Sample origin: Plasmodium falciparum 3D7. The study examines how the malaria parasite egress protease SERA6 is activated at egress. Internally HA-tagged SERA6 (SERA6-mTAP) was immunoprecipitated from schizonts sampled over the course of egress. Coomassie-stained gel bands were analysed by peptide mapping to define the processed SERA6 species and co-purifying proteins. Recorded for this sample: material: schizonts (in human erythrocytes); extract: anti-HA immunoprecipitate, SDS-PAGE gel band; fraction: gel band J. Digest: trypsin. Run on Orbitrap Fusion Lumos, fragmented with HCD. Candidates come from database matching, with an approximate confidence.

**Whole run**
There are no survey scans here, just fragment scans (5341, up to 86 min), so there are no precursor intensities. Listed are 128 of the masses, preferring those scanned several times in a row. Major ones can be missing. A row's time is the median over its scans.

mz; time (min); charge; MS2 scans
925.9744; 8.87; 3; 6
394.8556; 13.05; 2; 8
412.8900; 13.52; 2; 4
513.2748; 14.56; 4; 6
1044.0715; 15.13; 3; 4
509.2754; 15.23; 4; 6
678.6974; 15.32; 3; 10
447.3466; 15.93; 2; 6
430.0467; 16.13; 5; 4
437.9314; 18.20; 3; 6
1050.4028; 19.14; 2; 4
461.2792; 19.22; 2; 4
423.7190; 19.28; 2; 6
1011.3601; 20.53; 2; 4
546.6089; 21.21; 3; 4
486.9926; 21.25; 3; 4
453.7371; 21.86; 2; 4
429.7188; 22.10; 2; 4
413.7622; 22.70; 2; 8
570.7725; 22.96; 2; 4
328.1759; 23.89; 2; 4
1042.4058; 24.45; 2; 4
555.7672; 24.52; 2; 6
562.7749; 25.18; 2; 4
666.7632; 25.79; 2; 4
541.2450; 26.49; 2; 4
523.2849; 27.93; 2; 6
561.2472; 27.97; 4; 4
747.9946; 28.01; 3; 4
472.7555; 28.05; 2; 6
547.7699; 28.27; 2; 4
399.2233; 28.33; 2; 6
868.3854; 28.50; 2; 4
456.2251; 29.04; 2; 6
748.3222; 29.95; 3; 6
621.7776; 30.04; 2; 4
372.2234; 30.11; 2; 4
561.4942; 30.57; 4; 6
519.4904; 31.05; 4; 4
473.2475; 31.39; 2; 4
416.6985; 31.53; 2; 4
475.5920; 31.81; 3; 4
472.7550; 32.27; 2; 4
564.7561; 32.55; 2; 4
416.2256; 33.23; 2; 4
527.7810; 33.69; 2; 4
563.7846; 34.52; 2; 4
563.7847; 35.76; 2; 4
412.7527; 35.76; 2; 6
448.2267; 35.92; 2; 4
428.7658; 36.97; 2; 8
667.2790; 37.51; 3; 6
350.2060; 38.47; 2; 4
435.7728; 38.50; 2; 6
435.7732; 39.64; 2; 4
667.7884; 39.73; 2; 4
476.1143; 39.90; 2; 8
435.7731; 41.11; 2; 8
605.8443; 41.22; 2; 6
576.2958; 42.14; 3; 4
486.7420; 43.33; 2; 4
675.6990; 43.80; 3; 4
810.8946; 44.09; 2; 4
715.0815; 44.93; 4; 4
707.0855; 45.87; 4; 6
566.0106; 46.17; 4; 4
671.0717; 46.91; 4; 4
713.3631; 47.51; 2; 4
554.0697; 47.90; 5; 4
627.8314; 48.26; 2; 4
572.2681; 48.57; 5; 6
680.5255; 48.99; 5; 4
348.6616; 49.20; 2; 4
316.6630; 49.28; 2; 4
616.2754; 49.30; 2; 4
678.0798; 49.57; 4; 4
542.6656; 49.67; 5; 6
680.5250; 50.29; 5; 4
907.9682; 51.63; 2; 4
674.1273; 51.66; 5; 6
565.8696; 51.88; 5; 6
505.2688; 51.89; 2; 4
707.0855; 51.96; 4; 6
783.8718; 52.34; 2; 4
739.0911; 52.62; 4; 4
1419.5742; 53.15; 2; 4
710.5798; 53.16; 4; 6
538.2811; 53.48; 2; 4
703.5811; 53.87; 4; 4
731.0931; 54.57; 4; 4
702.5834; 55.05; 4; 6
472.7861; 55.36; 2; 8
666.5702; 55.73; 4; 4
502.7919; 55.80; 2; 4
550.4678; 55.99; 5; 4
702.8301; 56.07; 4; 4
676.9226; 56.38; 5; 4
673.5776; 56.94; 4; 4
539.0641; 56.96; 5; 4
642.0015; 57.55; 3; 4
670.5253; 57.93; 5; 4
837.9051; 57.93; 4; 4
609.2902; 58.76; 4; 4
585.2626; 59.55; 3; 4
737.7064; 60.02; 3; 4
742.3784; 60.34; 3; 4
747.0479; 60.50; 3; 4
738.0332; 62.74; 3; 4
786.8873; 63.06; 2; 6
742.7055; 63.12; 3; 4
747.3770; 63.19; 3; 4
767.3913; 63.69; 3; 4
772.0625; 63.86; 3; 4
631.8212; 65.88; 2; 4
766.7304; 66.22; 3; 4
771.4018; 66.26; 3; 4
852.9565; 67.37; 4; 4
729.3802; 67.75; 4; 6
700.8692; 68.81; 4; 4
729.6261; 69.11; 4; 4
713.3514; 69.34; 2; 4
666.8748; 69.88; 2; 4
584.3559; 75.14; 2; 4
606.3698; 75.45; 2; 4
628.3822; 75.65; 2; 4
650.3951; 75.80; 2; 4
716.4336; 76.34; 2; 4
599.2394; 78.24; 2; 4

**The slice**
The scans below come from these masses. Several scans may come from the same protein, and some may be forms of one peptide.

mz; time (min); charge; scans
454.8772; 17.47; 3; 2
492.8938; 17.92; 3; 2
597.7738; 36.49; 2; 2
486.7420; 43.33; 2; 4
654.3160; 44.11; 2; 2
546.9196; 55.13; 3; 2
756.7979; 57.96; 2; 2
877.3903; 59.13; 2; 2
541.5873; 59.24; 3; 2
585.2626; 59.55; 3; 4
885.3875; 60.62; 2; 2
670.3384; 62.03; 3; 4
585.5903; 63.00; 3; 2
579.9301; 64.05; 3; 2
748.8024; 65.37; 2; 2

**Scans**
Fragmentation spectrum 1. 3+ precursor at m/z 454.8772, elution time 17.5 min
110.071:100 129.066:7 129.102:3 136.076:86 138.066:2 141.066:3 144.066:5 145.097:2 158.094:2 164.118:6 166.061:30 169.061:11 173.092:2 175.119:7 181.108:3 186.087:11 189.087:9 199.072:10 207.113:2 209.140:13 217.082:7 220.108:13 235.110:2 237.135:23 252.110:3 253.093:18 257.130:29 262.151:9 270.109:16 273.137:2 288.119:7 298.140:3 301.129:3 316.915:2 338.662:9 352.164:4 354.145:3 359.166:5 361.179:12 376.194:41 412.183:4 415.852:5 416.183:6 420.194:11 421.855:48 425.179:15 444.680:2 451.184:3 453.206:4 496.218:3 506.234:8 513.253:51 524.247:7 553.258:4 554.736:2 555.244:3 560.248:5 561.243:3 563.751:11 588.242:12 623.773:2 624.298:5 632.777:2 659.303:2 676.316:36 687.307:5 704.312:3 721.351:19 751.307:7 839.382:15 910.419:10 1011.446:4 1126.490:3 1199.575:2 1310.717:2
Possible peptides: {"VHDTAYYHNSR": "99%"}
Fragment matches: 175.119: y1, 262.151: y2, 376.194: y3, 513.253: y4, 257.130: y4 2+, 676.316: y5, 338.662: y5 2+, 839.382: y6, 420.194: y6 2+, 910.419: y7, 506.234: y8 2+, 1126.490: y9, 563.751: y9 2+, 421.855: y10 3+, 237.135: b2, 352.164: b3, 453.206: b4, 524.247: b5, 687.307: b6, 158.094: y1-NH3, 359.166: y3-NH3, 554.736: y9-H2O 2+, 555.244: y9-NH3 2+, 623.773: y10-NH3 2+, 209.140: a2, 145.097: int. TA-CO, 173.092: int. TA, 189.087: int. DT-CO, 199.072: int. DT-H2O, 207.113: int. AY-CO, 217.082: int. DT, 235.110: int. AY, 252.110: int. HN, 253.093: int. HD, 270.109: int. DTA-H2O, 273.137: int. YH-CO, 288.119: int. DTA, 301.129: int. YH, 425.179: int. HDTA, 451.184: int. DTAY, 110.071: imm(H), 136.076: imm(Y)

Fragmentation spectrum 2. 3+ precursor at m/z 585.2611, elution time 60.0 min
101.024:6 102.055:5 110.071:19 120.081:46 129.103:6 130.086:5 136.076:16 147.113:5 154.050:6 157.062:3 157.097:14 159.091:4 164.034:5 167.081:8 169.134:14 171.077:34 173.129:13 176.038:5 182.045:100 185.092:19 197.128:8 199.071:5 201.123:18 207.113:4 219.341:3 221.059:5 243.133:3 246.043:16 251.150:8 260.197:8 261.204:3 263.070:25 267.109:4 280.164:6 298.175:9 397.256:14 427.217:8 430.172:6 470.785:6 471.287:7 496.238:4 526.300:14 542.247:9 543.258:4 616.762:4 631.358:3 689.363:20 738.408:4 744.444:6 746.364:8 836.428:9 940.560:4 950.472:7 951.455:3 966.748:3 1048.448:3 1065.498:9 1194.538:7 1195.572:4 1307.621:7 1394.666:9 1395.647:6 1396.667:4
Possible peptides: {"DM[Oxidation]PSLEDNFYEHLK": "99%"}
Fragment matches: 147.113: y1, 260.197: y2, 397.256: y3, 526.300: y4, 689.363: y5, 836.428: y6, 950.472: y7, 1065.498: y8, 1194.538: y9, 1307.621: y10, 1394.666: y11, 746.364: y12 2+, 263.070: b2, 129.103: y1-H2O, 130.086: y1-NH3, 199.071: b2-CH4SO, 496.238: b5-CH4SO, 280.164: int. PSL-H2O, 298.175: int. PSL, 427.217: int. PSLE, 430.172: int. YEH, 542.247: int. PSLED, 543.258: int. YEHL, 102.055: imm(E), 110.071: imm(H), 120.081: imm(F), 136.076: imm(Y)

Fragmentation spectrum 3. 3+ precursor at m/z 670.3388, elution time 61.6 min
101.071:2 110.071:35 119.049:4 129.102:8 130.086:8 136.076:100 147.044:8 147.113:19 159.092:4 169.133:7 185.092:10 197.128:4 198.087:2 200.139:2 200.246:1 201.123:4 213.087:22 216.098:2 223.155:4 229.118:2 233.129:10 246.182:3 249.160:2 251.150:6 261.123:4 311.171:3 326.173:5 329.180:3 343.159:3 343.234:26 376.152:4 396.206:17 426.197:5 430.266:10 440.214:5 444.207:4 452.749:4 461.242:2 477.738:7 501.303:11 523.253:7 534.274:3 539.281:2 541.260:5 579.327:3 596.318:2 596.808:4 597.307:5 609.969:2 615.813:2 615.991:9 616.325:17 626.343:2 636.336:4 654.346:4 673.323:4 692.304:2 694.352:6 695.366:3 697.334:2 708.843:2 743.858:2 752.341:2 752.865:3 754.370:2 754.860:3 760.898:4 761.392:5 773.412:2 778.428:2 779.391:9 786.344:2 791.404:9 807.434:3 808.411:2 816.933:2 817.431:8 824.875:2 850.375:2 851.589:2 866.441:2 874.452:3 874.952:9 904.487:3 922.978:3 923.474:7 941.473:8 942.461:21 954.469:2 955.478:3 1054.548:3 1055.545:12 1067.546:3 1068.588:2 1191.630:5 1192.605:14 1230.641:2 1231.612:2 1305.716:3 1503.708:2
Possible peptides: {"YPDINTIHIYYN[Deamidated]ASPVK": "99%"}
Fragment matches: 147.113: y1, 246.182: y2, 343.234: y3, 430.266: y4, 501.303: y5, 616.325: y6, 779.391: y7, 942.461: y8, 1055.545: y9, 1192.605: y10, 596.808: y10 2+, 760.898: y13 2+, 817.431: y14 2+, 874.952: y15 2+, 923.474: y16 2+, 261.123: b2, 376.152: b3, 954.469: b8, 477.738: b8 2+, 1067.546: b9, 534.274: b9 2+, 615.813: b10 2+, 697.334: b11 2+, 754.860: b12 2+, 129.102: y1-H2O, 130.086: y1-NH3, 761.392: y7-H2O, 695.366: y12-NH3 2+, 866.441: y15-NH3 2+, 824.875: b14-H2O 2+, 233.129: a2, 169.133: int. PV-CO, 185.092: int. SP, 197.128: int. PV, 198.087: int. NT-H2O, 201.123: int. DI-CO, 213.087: int. PD, 216.098: int. NT, 223.155: int. IH-CO, 229.118: int. DI, 251.150: int. IH, 311.171: int. INT-H2O, 326.173: int. PDI, 329.180: int. INT, 343.159: int. DIN, 440.214: int. PDIN, 444.207: int. DINT, 541.260: int. PDINT, 654.346: int. PDINTI, 110.071: imm(H), 136.076: imm(Y), 597.307: y10 2+ isotope, 955.478: b8 isotope

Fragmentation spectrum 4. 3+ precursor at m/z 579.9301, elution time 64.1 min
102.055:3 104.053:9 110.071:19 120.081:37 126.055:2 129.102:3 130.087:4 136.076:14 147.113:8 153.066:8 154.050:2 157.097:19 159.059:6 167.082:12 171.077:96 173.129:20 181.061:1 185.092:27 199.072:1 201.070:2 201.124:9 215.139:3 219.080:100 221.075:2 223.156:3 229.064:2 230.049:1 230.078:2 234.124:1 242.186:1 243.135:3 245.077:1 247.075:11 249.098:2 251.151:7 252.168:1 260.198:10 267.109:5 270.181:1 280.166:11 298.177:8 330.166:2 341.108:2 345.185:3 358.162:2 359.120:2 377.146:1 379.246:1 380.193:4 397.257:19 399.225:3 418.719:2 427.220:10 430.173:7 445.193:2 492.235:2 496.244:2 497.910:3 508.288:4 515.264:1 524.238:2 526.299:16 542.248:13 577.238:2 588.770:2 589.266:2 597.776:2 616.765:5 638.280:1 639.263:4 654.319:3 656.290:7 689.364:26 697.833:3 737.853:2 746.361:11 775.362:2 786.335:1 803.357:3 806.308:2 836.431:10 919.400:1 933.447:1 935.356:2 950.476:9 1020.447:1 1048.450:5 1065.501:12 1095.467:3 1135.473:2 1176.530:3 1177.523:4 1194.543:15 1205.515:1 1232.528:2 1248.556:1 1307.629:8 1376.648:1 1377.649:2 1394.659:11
Against scan 2, the neutral mass is about 15.99 Da lighter. The peaks in common include that scan's y5, y6, y7, y8, y9, y10, y11 and y12 2+. Moved by the same mass: scan 2's b2 to 247.075.
Possible peptides: {"DMPSLEDNFYEHLK": "99%"}
Fragment matches: 147.113: y1, 260.198: y2, 397.257: y3, 526.299: y4, 689.364: y5, 345.185: y5 2+, 836.431: y6, 418.719: y6 2+, 950.476: y7, 1065.501: y8, 1194.543: y9, 597.776: y9 2+, 1307.629: y10, 654.319: y10 2+, 1394.659: y11, 697.833: y11 2+, 746.361: y12 2+, 497.910: y12 3+, 247.075: b2, 129.102: y1-H2O, 130.087: y1-NH3, 242.186: y2-H2O, 379.246: y3-H2O, 508.288: y4-H2O, 933.447: y7-NH3, 1176.530: y9-H2O, 1177.523: y9-NH3, 588.770: y9-H2O 2+, 589.266: y9-NH3 2+, 1376.648: y11-H2O, 737.853: y12-NH3 2+, 229.064: b2-H2O, 219.080: a2, 157.097: int. PS-CO, 167.082: int. PS-H2O, 173.129: int. SL-CO, 185.092: int. PS, 201.124: int. SL, 215.139: int. LE-CO, 223.156: int. HL-CO, 230.078: int. DN, 243.135: int. LE, 245.077: int. ED, 249.098: int. EH-H2O, 251.151: int. HL, 267.109: int. EH, 280.166: int. PSL-H2O, 298.177: int. PSL, 330.166: int. SLE, 341.108: int. EDN-H2O, 358.162: int. LED, 359.120: int. EDN, 377.146: int. DNF, 380.193: int. EHL, 427.220: int. PSLE, 430.173: int. YEH, 445.193: int. SLED, 542.248: int. PSLED, 577.238: int. FYEH, 656.290: int. PSLEDN, 102.055: imm(E), 104.053: imm(M), 110.071: imm(H), 120.081: imm(F), 136.076: imm(Y), 1377.649: y11-H2O isotope

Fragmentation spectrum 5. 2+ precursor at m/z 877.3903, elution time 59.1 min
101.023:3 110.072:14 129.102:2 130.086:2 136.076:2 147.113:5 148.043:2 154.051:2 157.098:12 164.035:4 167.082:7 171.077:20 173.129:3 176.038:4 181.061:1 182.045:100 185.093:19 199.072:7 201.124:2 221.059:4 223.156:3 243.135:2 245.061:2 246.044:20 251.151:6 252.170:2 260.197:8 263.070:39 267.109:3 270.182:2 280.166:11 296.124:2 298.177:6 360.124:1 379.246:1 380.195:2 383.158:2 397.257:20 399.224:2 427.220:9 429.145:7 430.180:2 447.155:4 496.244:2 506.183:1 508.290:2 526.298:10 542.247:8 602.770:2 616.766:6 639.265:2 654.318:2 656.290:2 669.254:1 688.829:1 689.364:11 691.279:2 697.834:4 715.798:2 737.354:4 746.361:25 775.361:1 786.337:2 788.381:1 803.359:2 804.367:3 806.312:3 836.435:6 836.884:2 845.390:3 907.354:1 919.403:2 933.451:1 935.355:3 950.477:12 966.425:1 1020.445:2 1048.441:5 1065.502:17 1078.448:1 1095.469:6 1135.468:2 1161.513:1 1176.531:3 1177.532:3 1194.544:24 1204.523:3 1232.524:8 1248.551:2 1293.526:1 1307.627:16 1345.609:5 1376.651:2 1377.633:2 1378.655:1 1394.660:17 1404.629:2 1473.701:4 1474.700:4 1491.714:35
Same neutral mass as scan 2, in a different charge state. The peaks in common include that scan's y5, y6, y7, y8, y9, y10, y11 and y12 2+.
Possible peptides: {"DM[Oxidation]PSLEDNFYEHLK": "99%"}
Fragment matches: 147.113: y1, 260.197: y2, 397.257: y3, 526.298: y4, 689.364: y5, 836.435: y6, 950.477: y7, 1065.502: y8, 1194.544: y9, 1307.627: y10, 654.318: y10 2+, 1394.660: y11, 697.834: y11 2+, 1491.714: y12, 746.361: y12 2+, 263.070: b2, 360.124: b3, 447.155: b4, 129.102: y1-H2O, 130.086: y1-NH3, 379.246: y3-H2O, 508.290: y4-H2O, 933.451: y7-NH3, 1176.531: y9-H2O, 1376.651: y11-H2O, 1377.633: y11-NH3, 688.829: y11-H2O 2+, 1473.701: y12-H2O, 1474.700: y12-NH3, 737.354: y12-H2O 2+, 199.072: b2-CH4SO, 245.061: b2-H2O, 296.124: b3-CH4SO, 383.158: b4-CH4SO, 429.145: b4-H2O, 496.244: b5-CH4SO, 1293.526: b11-CH4SO, 845.390: precursor-CH4SO 2+, 157.098: int. PS-CO, 167.082: int. PS-H2O, 173.129: int. SL-CO, 185.093: int. PS, 201.124: int. SL, 223.156: int. HL-CO, 243.135: int. LE, 251.151: int. HL, 267.109: int. EH, 280.166: int. PSL-H2O, 298.177: int. PSL, 380.195: int. EHL, 427.220: int. PSLE, 542.247: int. PSLED, 656.290: int. PSLEDN, 110.072: imm(H), 136.076: imm(Y), 1177.532: y9-H2O isotope

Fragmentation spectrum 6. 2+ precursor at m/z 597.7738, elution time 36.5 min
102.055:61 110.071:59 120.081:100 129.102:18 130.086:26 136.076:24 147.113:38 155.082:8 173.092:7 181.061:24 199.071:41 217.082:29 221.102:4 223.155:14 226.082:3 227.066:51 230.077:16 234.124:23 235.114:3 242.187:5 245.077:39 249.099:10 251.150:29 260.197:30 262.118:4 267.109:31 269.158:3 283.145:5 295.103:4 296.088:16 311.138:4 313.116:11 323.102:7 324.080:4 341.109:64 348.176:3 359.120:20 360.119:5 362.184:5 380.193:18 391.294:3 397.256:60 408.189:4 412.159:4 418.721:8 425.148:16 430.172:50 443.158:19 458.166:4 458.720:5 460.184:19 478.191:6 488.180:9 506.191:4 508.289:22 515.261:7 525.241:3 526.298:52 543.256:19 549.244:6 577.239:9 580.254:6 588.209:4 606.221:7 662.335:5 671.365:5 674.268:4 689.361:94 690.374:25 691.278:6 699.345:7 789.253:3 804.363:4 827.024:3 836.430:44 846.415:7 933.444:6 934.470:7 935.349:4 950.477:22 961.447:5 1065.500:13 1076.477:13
Against scan 4, the neutral mass is about 543.24 Da lighter. Shared peaks include that scan's y2, y3, y4, y5, y6, y6 2+, y7 and y8.
Possible peptides: {"EDNFYEHLK": "99%"}
Fragment matches: 147.113: y1, 260.197: y2, 397.256: y3, 526.298: y4, 689.361: y5, 836.430: y6, 418.721: y6 2+, 950.477: y7, 1065.500: y8, 245.077: b2, 359.120: b3, 506.191: b4, 935.349: b7, 129.102: y1-H2O, 130.086: y1-NH3, 242.187: y2-H2O, 508.289: y4-H2O, 933.444: y7-NH3, 227.066: b2-H2O, 341.109: b3-H2O, 488.180: b4-H2O, 102.055: a1, 217.082: a2, 478.191: a4, 223.155: int. HL-CO, 230.077: int. DN, 234.124: int. NF-CO, 249.099: int. EH-H2O, 251.150: int. HL, 262.118: int. NF, 267.109: int. EH, 283.145: int. FY-CO, 311.138: int. FY, 362.184: int. EHL-H2O, 380.193: int. EHL, 412.159: int. YEH-H2O, 430.172: int. YEH, 543.256: int. YEHL, 577.239: int. FYEH, 110.071: imm(H), 120.081: imm(F), 136.076: imm(Y)

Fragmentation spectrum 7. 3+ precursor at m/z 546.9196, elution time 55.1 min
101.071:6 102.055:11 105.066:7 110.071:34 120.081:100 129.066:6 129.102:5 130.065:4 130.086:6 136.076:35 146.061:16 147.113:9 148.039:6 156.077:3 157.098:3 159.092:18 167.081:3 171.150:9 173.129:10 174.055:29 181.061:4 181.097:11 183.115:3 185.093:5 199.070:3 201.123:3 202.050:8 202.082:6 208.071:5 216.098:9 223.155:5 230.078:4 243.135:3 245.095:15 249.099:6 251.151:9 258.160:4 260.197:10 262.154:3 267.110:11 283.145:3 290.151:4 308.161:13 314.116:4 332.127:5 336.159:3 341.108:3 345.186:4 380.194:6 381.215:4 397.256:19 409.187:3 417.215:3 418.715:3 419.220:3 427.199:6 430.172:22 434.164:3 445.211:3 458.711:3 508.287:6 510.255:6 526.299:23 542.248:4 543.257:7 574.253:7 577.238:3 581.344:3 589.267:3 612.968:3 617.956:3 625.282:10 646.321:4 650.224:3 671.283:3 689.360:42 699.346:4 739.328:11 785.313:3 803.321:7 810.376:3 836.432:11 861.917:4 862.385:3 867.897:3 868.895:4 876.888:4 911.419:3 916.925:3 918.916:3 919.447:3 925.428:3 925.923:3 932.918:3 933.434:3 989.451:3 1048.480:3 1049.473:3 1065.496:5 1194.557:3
Relative to scan 2, this peptide measures about 115.02 Da lighter. The peaks in common include scan 2's y1, y2, y3, y4, y5, y6, y8 and y9.
Possible peptides: {"M[Oxidation]PSLEDNFYEHLK": "99%"}
Fragment matches: 147.113: y1, 260.197: y2, 397.256: y3, 526.299: y4, 689.360: y5, 345.186: y5 2+, 836.432: y6, 418.715: y6 2+, 1065.496: y8, 1194.557: y9, 245.095: b2, 332.127: b3, 445.211: b4, 574.253: b5, 803.321: b7, 129.102: y1-H2O, 130.086: y1-NH3, 508.287: y4-H2O, 933.434: y7-NH3, 1048.480: y8-NH3, 589.267: y9-NH3 2+, 181.097: b2-CH4SO, 314.116: b3-H2O, 381.215: b4-CH4SO, 427.199: b4-H2O, 510.255: b5-CH4SO, 625.282: b6-CH4SO, 739.328: b7-CH4SO, 785.313: b7-H2O, 417.215: a4, 157.098: int. PS-CO, 167.081: int. PS-H2O, 173.129: int. SL-CO, 183.115: int. SL-H2O, 185.093: int. PS, 201.123: int. SL, 202.082: int. DN-CO, 223.155: int. HL-CO, 230.078: int. DN, 243.135: int. LE, 249.099: int. EH-H2O, 251.151: int. HL, 267.110: int. EH, 380.194: int. EHL, 430.172: int. YEH, 542.248: int. PSLED, 543.257: int. YEHL, 577.238: int. FYEH, 102.055: imm(E), 110.071: imm(H), 120.081: imm(F), 136.076: imm(Y)

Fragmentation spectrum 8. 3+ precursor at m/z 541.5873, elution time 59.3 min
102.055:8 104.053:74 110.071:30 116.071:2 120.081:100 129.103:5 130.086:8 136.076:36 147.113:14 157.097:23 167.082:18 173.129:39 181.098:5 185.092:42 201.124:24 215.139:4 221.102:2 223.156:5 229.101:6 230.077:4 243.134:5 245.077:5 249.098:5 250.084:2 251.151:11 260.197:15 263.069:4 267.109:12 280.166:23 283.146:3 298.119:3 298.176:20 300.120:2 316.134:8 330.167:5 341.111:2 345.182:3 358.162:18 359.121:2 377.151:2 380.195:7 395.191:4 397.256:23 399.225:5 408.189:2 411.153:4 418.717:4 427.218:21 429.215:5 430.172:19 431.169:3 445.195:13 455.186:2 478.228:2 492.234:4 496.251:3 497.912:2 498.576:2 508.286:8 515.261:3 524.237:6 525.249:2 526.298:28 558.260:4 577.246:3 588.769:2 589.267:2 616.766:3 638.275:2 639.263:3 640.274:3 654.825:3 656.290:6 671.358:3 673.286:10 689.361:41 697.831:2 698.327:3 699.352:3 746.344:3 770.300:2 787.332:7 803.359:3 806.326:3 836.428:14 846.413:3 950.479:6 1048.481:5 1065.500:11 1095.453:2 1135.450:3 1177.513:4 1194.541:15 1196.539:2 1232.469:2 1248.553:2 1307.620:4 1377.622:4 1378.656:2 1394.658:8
Relative to scan 7, this peptide measures about 16.00 Da lighter. Recurring here: that scan's y3, y4, y5, y5 2+, y6, y6 2+, y8 and y9. Shifted by that mass: scan 7's b2 to 229.101, b3 to 316.134, b4 to 429.215, b5 to 558.260, b7 to 787.332.
Possible peptides: {"MPSLEDNFYEHLK": "99%"}
Fragment matches: 147.113: y1, 260.197: y2, 397.256: y3, 526.298: y4, 689.361: y5, 345.182: y5 2+, 836.428: y6, 418.717: y6 2+, 950.479: y7, 1065.500: y8, 1194.541: y9, 1307.620: y10, 1394.658: y11, 697.831: y11 2+, 497.912: y12 3+, 229.101: b2, 316.134: b3, 429.215: b4, 558.260: b5, 673.286: b6, 787.332: b7, 129.103: y1-H2O, 130.086: y1-NH3, 508.286: y4-H2O, 671.358: y5-H2O, 1048.481: y8-NH3, 1177.513: y9-NH3, 588.769: y9-H2O 2+, 589.267: y9-NH3 2+, 1377.622: y11-NH3, 298.119: b3-H2O, 770.300: b7-NH3, 157.097: int. PS-CO, 167.082: int. PS-H2O, 173.129: int. SL-CO, 185.092: int. PS, 201.124: int. SL, 215.139: int. LE-CO, 223.156: int. HL-CO, 230.077: int. DN, 243.134: int. LE, 245.077: int. ED, 249.098: int. EH-H2O, 251.151: int. HL, 267.109: int. EH, 280.166: int. PSL-H2O, 298.176: int. PSL, 330.167: int. SLE, 341.111: int. EDN-H2O, 358.162: int. LED, 359.121: int. EDN, 380.195: int. EHL, 427.218: int. PSLE, 430.172: int. YEH, 445.195: int. SLED, 656.290: int. PSLEDN, 102.055: imm(E), 104.053: imm(M), 110.071: imm(H), 120.081: imm(F), 136.076: imm(Y), 698.327: y11 2+ isotope

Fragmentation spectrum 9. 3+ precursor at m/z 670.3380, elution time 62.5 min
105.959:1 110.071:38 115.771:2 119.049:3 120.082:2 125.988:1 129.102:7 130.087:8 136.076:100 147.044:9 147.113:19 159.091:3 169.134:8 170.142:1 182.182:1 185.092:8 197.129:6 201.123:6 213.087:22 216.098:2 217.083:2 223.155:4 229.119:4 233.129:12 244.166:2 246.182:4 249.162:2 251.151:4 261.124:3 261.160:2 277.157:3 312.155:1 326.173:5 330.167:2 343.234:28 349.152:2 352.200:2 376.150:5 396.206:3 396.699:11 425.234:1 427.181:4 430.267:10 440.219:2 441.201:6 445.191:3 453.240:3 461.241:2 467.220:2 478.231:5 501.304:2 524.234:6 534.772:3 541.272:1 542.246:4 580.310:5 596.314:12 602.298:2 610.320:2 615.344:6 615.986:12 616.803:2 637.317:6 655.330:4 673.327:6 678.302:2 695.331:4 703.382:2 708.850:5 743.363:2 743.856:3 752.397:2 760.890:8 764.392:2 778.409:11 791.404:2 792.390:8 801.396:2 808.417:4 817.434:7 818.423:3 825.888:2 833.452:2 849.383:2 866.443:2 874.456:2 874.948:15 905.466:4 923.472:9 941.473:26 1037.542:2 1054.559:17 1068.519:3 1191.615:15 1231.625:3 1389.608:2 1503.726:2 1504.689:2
The same precursor as scan 3. A modification may sit on another residue here, which would move the fragments between the two sites. Shared peaks include that scan's y2, y3, y4, y5, y13 2+, y14 2+, y15 2+ and y16 2+.
Possible peptides: {"YPDIN[Deamidated]TIHIYYNASPVK": "98%"}
Fragment matches: 147.113: y1, 246.182: y2, 343.234: y3, 430.267: y4, 501.304: y5, 615.344: y6, 778.409: y7, 941.473: y8, 1054.559: y9, 1191.615: y10, 596.314: y10 2+, 703.382: y12 2+, 760.890: y13 2+, 817.434: y14 2+, 874.948: y15 2+, 923.472: y16 2+, 615.986: y16 3+, 261.124: b2, 376.150: b3, 478.231: b8 2+, 534.772: b9 2+, 129.102: y1-H2O, 130.087: y1-NH3, 1037.542: y9-NH3, 866.443: y15-NH3 2+, 233.129: a2, 169.134: int. PV-CO, 185.092: int. SP, 197.129: int. PV, 201.123: int. DI-CO, 213.087: int. PD, 217.083: int. N[Deamidated]T, 223.155: int. IH-CO, 229.119: int. DI, 249.162: int. IY-CO, 251.151: int. IH, 277.157: int. IY, 312.155: int. IN[Deamidated]T-H2O, 326.173: int. PDI, 330.167: int. IN[Deamidated]T, 349.152: int. YNA, 352.200: int. TIH, 440.219: int. IYY, 441.201: int. PDIN[Deamidated], 445.191: int. DIN[Deamidated]T, 542.246: int. PDIN[Deamidated]T, 655.330: int. PDIN[Deamidated]TI, 110.071: imm(H), 136.076: imm(Y)

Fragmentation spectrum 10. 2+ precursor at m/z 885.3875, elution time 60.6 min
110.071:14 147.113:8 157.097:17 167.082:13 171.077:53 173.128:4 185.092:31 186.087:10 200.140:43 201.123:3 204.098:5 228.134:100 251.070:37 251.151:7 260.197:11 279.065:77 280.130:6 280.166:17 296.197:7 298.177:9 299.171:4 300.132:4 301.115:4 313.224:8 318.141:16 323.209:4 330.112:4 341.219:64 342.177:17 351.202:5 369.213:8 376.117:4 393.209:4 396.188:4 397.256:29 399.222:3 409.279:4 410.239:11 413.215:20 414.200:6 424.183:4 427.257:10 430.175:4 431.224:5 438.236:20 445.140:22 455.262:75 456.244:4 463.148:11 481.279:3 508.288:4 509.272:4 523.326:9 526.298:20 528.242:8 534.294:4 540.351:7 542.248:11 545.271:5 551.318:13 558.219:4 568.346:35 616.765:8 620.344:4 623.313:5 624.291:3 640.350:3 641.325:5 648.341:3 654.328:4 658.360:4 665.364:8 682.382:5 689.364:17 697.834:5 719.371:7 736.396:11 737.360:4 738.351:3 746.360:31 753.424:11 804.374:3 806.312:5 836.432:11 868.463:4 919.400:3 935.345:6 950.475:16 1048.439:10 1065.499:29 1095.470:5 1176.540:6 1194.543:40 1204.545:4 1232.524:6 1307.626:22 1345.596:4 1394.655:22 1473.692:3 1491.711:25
Relative to scan 4, the neutral mass is about 31.99 Da heavier. Shared peaks include that scan's y6, y7, y8, y9, y10, y11, y11 2+ and y12 2+. Shifted by that mass: scan 4's b2 to 279.065.
Possible peptides: {"DM[Dioxidation]PSLEDNFYEHLK": "90%"}
Fragment matches: 147.113: y1, 260.197: y2, 397.256: y3, 526.298: y4, 689.364: y5, 836.432: y6, 950.475: y7, 1065.499: y8, 1194.543: y9, 1307.626: y10, 1394.655: y11, 697.834: y11 2+, 1491.711: y12, 746.360: y12 2+, 279.065: b2, 376.117: b3, 463.148: b4, 508.288: y4-H2O, 509.272: y4-NH3, 1176.540: y9-H2O, 1473.692: y12-H2O, 737.360: y12-H2O 2+, 445.140: b4-H2O, 558.219: b5-H2O, 251.070: a2, 280.166: int. PSL-H2O, 298.177: int. PSL, 430.175: int. YEH, 542.248: int. PSLED, 110.071: imm(H)

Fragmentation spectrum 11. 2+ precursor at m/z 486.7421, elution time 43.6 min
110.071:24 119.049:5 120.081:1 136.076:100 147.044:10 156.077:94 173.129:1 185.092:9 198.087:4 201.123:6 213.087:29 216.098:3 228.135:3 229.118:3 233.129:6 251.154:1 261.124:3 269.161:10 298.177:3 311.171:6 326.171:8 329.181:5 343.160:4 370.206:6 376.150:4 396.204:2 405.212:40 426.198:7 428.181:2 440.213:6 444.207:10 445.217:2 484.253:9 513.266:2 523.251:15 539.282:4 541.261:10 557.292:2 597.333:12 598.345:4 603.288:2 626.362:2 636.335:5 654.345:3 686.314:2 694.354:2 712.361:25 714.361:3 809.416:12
Against scan 9, the neutral mass is about 1036.52 Da lighter. The peaks in common include that scan's b2 and b3. Shifted by that mass, divided by the ion's charge: that scan's y16 2+ to 405.212 (y7 2+ here).
Possible peptides: {"YPDINTIH": "99%"}
Fragment matches: 156.077: y1, 269.161: y2, 370.206: y3, 484.253: y4, 597.333: y5, 712.361: y6, 809.416: y7, 405.212: y7 2+, 261.124: b2, 376.150: b3, 694.354: y6-H2O, 396.204: y7-H2O 2+, 686.314: b6-H2O, 233.129: a2, 185.092: int. PD-CO, 198.087: int. NT-H2O, 201.123: int. DI-CO, 213.087: int. PD, 216.098: int. NT, 228.135: int. IN, 229.118: int. DI, 311.171: int. INT-H2O, 326.171: int. PDI, 329.181: int. INT, 343.160: int. DIN, 440.213: int. PDIN, 444.207: int. DINT, 541.261: int. PDINT, 654.345: int. PDINTI, 110.071: imm(H), 136.076: imm(Y)

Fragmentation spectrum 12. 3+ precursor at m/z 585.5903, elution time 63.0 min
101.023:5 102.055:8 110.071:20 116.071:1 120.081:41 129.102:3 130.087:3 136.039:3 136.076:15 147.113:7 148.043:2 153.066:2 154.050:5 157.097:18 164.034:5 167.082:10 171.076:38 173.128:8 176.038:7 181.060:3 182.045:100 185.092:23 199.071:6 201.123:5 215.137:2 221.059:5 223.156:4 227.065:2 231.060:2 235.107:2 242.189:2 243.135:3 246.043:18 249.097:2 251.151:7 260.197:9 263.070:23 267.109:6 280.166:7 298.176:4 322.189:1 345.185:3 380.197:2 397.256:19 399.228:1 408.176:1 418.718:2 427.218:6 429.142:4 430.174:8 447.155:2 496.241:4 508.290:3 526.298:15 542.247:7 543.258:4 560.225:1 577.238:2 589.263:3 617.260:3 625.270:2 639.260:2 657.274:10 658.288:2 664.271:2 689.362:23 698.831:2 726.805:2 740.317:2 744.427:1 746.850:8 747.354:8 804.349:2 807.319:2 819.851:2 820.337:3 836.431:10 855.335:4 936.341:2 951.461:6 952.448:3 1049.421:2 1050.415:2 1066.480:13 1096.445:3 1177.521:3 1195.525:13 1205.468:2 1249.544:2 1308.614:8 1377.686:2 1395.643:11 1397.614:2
Against scan 5, this peptide measures about 0.98 Da heavier. Recurring here: scan 5's b2, b4, y1, y2, y3, y4, y5 and y6. Shifted by that mass: that scan's y7 to 951.461, y8 to 1066.480, y9 to 1195.525, y10 to 1308.614, y11 to 1395.643.
Possible peptides: {"DM[Oxidation]PSLEDN[Deamidated]FYEHLK": "99%"}
Fragment matches: 147.113: y1, 260.197: y2, 397.256: y3, 526.298: y4, 689.362: y5, 345.185: y5 2+, 836.431: y6, 418.718: y6 2+, 951.461: y7, 1066.480: y8, 1195.525: y9, 1308.614: y10, 1395.643: y11, 746.850: y12 2+, 263.070: b2, 447.155: b4, 129.102: y1-H2O, 130.087: y1-NH3, 508.290: y4-H2O, 1177.521: y9-H2O, 589.263: y9-H2O 2+, 199.071: b2-CH4SO, 429.142: b4-H2O, 496.241: b5-CH4SO, 855.335: b8-CH4SO, 280.166: int. PSL-H2O, 298.176: int. PSL, 427.218: int. PSLE, 430.174: int. YEH, 542.247: int. PSLED, 543.258: int. YEHL, 577.238: int. FYEH, 657.274: int. PSLEDN[Deamidated], 102.055: imm(E), 110.071: imm(H), 120.081: imm(F), 136.076: imm(Y), 747.354: y12 2+ isotope

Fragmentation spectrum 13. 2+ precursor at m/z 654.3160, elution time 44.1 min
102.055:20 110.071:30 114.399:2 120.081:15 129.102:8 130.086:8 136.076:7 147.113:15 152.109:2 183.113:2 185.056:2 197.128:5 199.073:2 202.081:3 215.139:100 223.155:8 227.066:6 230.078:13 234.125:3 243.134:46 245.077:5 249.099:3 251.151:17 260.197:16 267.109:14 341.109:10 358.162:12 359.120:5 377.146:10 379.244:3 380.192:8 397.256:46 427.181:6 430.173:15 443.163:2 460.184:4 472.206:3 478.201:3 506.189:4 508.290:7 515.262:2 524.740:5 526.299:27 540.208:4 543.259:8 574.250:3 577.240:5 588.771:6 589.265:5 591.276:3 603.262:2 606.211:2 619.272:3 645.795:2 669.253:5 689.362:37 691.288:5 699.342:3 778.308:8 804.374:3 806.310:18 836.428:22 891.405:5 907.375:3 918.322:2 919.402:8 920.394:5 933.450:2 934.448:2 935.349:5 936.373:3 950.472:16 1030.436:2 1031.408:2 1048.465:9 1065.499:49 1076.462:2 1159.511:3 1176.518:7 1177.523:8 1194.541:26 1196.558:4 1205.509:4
Against scan 6, this peptide measures about 113.08 Da heavier. Shared peaks include that scan's y1, y2, y3, y4, y5, y6, y7 and y8. Shifted by that mass: that scan's b2 to 358.162 (b3 here), b3 to 472.206 (b4 here), b4 to 619.272 (b5 here).
Possible peptides: {"LEDNFYEHLK": "99%"}
Fragment matches: 147.113: y1, 260.197: y2, 397.256: y3, 526.299: y4, 689.362: y5, 836.428: y6, 950.472: y7, 1065.499: y8, 1194.541: y9, 243.134: b2, 358.162: b3, 472.206: b4, 619.272: b5, 129.102: y1-H2O, 130.086: y1-NH3, 379.244: y3-H2O, 508.290: y4-H2O, 933.450: y7-NH3, 1048.465: y8-NH3, 524.740: y8-NH3 2+, 1177.523: y9-NH3, 588.771: y9-H2O 2+, 589.265: y9-NH3 2+, 1030.436: b8-H2O, 1031.408: b8-NH3, 215.139: a2, 591.276: a5, 202.081: int. DN-CO, 223.155: int. HL-CO, 227.066: int. ED-H2O, 230.078: int. DN, 245.077: int. ED, 249.099: int. EH-H2O, 251.151: int. HL, 267.109: int. EH, 341.109: int. EDN-H2O, 359.120: int. EDN, 377.146: int. DNF, 380.192: int. EHL, 430.173: int. YEH, 506.189: int. EDNF, 540.208: int. DNFY, 543.259: int. YEHL, 577.240: int. FYEH, 102.055: imm(E), 110.071: imm(H), 120.081: imm(F), 136.076: imm(Y), 934.448: y7-NH3 isotope

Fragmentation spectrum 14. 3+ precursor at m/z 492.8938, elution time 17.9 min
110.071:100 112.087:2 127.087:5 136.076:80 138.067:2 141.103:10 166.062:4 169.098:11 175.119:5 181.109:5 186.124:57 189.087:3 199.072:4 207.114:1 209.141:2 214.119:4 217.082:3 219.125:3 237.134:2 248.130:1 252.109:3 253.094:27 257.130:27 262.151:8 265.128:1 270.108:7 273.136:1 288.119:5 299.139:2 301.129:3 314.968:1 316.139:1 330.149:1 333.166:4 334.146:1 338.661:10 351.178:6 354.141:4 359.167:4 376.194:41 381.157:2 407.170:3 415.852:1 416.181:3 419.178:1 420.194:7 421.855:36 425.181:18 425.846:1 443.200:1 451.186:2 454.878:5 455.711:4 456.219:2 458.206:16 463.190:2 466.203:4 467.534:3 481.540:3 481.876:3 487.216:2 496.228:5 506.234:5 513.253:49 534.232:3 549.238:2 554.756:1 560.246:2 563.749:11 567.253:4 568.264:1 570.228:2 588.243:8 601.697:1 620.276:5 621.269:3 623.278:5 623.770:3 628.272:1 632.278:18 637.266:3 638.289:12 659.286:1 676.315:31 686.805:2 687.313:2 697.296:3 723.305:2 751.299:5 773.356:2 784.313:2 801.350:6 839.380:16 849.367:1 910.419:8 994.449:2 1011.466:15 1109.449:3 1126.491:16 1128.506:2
Relative to scan 1, this peptide measures about 114.05 Da heavier. The peaks in common include that scan's y5 2+, y6, y6 2+, y7, y8 2+, y9, y9 2+ and y10 3+. Shifted by that mass: that scan's b2 to 351.178 (b3 here), b3 to 466.203 (b4 here), b4 to 567.253 (b5 here), b5 to 638.289 (b6 here), b6 to 801.350 (b7 here).
Possible peptides: {"NVHDTAYYHNSR": "90%"}
Fragment matches: 175.119: y1, 262.151: y2, 376.194: y3, 513.253: y4, 257.130: y4 2+, 676.315: y5, 338.661: y5 2+, 839.380: y6, 420.194: y6 2+, 910.419: y7, 455.711: y7 2+, 1011.466: y8, 506.234: y8 2+, 1126.491: y9, 563.749: y9 2+, 632.278: y10 2+, 421.855: y10 3+, 454.878: y11 3+, 214.119: b2, 351.178: b3, 466.203: b4, 567.253: b5, 638.289: b6, 801.350: b7, 359.167: y3-NH3, 496.228: y4-NH3, 659.286: y5-NH3, 330.149: y5-NH3 2+, 623.278: y10-H2O 2+, 623.770: y10-NH3 2+, 333.166: b3-H2O, 549.238: b5-H2O, 620.276: b6-H2O, 621.269: b6-NH3, 186.124: a2, 773.356: a7, 487.216: precursor-NH3 3+, 189.087: int. DT-CO, 199.072: int. DT-H2O, 209.141: int. VH-CO, 217.082: int. DT, 237.134: int. VH, 252.109: int. HN, 253.094: int. HD, 270.108: int. DTA-H2O, 273.136: int. YH-CO, 288.119: int. DTA, 301.129: int. YH, 354.141: int. HDT, 425.181: int. HDTA, 110.071: imm(H), 112.087: imm(R-NH3), 136.076: imm(Y)

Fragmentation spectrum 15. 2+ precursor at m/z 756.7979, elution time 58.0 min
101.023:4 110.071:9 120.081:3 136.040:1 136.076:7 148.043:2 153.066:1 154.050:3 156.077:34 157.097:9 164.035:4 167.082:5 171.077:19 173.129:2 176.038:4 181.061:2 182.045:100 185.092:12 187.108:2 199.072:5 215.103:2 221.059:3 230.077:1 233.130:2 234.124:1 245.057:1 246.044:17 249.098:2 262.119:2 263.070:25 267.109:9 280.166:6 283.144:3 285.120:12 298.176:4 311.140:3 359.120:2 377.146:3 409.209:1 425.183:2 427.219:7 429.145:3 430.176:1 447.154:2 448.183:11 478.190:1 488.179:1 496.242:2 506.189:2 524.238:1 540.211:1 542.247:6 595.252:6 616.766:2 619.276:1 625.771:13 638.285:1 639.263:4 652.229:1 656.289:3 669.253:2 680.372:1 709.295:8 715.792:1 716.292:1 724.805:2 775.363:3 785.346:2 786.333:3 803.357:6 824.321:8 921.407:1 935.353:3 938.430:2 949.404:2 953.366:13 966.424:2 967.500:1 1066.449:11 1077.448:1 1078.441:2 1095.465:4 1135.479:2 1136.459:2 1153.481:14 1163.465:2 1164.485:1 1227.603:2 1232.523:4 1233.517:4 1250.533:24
Against scan 2, the neutral mass is about 241.18 Da lighter. Shared peaks include that scan's b2. Shifted by that mass: that scan's y3 to 156.077 (y1 here), y4 to 285.120 (y2 here), y5 to 448.183 (y3 here), y6 to 595.252 (y4 here), y7 to 709.295 (y5 here).
Possible peptides: {"DM[Oxidation]PSLEDNFYEH": "99%"}
Fragment matches: 156.077: y1, 285.120: y2, 448.183: y3, 595.252: y4, 709.295: y5, 824.321: y6, 953.366: y7, 1066.449: y8, 1153.481: y9, 1250.533: y10, 625.771: y10 2+, 263.070: b2, 447.154: b4, 267.109: y2-H2O, 430.176: y3-H2O, 935.353: y7-H2O, 1135.479: y9-H2O, 1136.459: y9-NH3, 1232.523: y10-H2O, 1233.517: y10-NH3, 616.766: y10-H2O 2+, 199.072: b2-CH4SO, 245.057: b2-H2O, 429.145: b4-H2O, 496.242: b5-CH4SO, 1164.485: b10-CH4SO, 724.805: precursor-CH4SO 2+, 157.097: int. PS-CO, 167.082: int. PS-H2O, 185.092: int. PS, 230.077: int. DN, 234.124: int. NF-CO, 262.119: int. NF, 280.166: int. PSL-H2O, 283.144: int. FY-CO, 298.176: int. PSL, 311.140: int. FY, 359.120: int. EDN, 377.146: int. DNF, 425.183: int. NFY, 427.219: int. PSLE, 506.189: int. EDNF, 540.211: int. DNFY, 542.247: int. PSLED, 656.289: int. PSLEDN, 110.071: imm(H), 120.081: imm(F), 136.076: imm(Y)

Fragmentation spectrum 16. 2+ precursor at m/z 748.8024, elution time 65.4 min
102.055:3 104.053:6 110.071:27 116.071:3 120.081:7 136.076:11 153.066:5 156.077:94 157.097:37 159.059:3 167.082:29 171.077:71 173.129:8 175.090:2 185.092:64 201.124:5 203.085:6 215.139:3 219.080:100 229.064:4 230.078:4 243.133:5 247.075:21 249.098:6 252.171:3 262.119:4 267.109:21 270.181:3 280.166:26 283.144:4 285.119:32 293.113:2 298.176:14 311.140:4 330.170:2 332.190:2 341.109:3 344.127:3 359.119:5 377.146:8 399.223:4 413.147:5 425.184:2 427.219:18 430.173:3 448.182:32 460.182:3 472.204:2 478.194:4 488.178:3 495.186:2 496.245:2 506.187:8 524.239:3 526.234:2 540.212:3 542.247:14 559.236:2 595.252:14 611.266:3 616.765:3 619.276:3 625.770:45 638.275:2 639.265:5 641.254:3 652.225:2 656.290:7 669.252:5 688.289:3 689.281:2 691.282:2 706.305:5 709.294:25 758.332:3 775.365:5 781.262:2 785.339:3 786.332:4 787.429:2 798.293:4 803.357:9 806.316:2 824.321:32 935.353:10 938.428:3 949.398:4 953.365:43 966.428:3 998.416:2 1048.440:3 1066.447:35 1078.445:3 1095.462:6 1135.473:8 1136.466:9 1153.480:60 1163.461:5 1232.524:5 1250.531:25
Against scan 15, the neutral mass is about 15.99 Da lighter. Shared peaks include that scan's y4, y5, y6, y7, y8, y9, y10 and y10 2+. Moved by the same mass: scan 15's b2 to 247.075.
Possible peptides: {"DMPSLEDNFYEH": "99%"}
Fragment matches: 156.077: y1, 285.119: y2, 448.182: y3, 595.252: y4, 709.294: y5, 824.321: y6, 953.365: y7, 1066.447: y8, 1153.480: y9, 1250.531: y10, 625.770: y10 2+, 247.075: b2, 344.127: b3, 267.109: y2-H2O, 430.173: y3-H2O, 806.316: y6-H2O, 935.353: y7-H2O, 1048.440: y8-H2O, 1135.473: y9-H2O, 1232.524: y10-H2O, 616.765: y10-H2O 2+, 229.064: b2-H2O, 413.147: b4-H2O, 526.234: b5-H2O, 219.080: a2, 157.097: int. PS-CO, 167.082: int. PS-H2O, 173.129: int. SL-CO, 185.092: int. PS, 201.124: int. SL, 215.139: int. LE-CO, 230.078: int. DN, 243.133: int. LE, 262.119: int. NF, 280.166: int. PSL-H2O, 283.144: int. FY-CO, 293.113: int. YE, 298.176: int. PSL, 311.140: int. FY, 341.109: int. EDN-H2O, 359.119: int. EDN, 377.146: int. DNF, 425.184: int. NFY, 427.219: int. PSLE, 472.204: int. LEDN, 506.187: int. EDNF, 540.212: int. DNFY, 542.247: int. PSLED, 656.290: int. PSLEDN, 102.055: imm(E), 104.053: imm(M), 110.071: imm(H), 120.081: imm(F), 136.076: imm(Y)

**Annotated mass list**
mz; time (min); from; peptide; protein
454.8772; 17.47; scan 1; VHDTAYYHNSR; Merozoite surface protein MSA180 (Q8IJQ4)
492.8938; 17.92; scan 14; NVHDTAYYHNSR; Merozoite surface protein MSA180 (Q8IJQ4)
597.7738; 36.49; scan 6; EDNFYEHLK; Merozoite surface protein MSA180 (Q8IJQ4)
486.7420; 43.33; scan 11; YPDINTIH; Merozoite surface protein MSA180 (Q8IJQ4)
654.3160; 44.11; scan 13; LEDNFYEHLK; Merozoite surface protein MSA180 (Q8IJQ4)
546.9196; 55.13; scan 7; M[Oxidation]PSLEDNFYEHLK; Merozoite surface protein MSA180 (Q8IJQ4)
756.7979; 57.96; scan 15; DM[Oxidation]PSLEDNFYEH; Merozoite surface protein MSA180 (Q8IJQ4)
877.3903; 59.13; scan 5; DM[Oxidation]PSLEDNFYEHLK; Merozoite surface protein MSA180 (Q8IJQ4)
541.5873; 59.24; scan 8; MPSLEDNFYEHLK; Merozoite surface protein MSA180 (Q8IJQ4)
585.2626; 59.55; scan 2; DM[Oxidation]PSLEDNFYEHLK; Merozoite surface protein MSA180 (Q8IJQ4)
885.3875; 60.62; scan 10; DM[Dioxidation]PSLEDNFYEHLK; Merozoite surface protein MSA180 (Q8IJQ4)
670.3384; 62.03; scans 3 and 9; YPDINTIHIYYN[Deamidated]ASPVK; Merozoite surface protein MSA180 (Q8IJQ4)
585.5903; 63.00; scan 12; DM[Oxidation]PSLEDN[Deamidated]FYEHLK; Merozoite surface protein MSA180 (Q8IJQ4)
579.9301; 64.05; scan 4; DMPSLEDNFYEHLK; Merozoite surface protein MSA180 (Q8IJQ4)
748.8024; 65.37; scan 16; DMPSLEDNFYEH; Merozoite surface protein MSA180 (Q8IJQ4)

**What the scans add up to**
- Scans 1, 2, 3, 4, 5, 6, 7, 8, 9, 10, 11, 12, 13, 14, 15 and 16: 9 peptides of Merozoite surface protein MSA180 (PF3D7_1014100, Q8IJQ4). These scans cover residues 709-720 and 726-756 of its 1455 residues.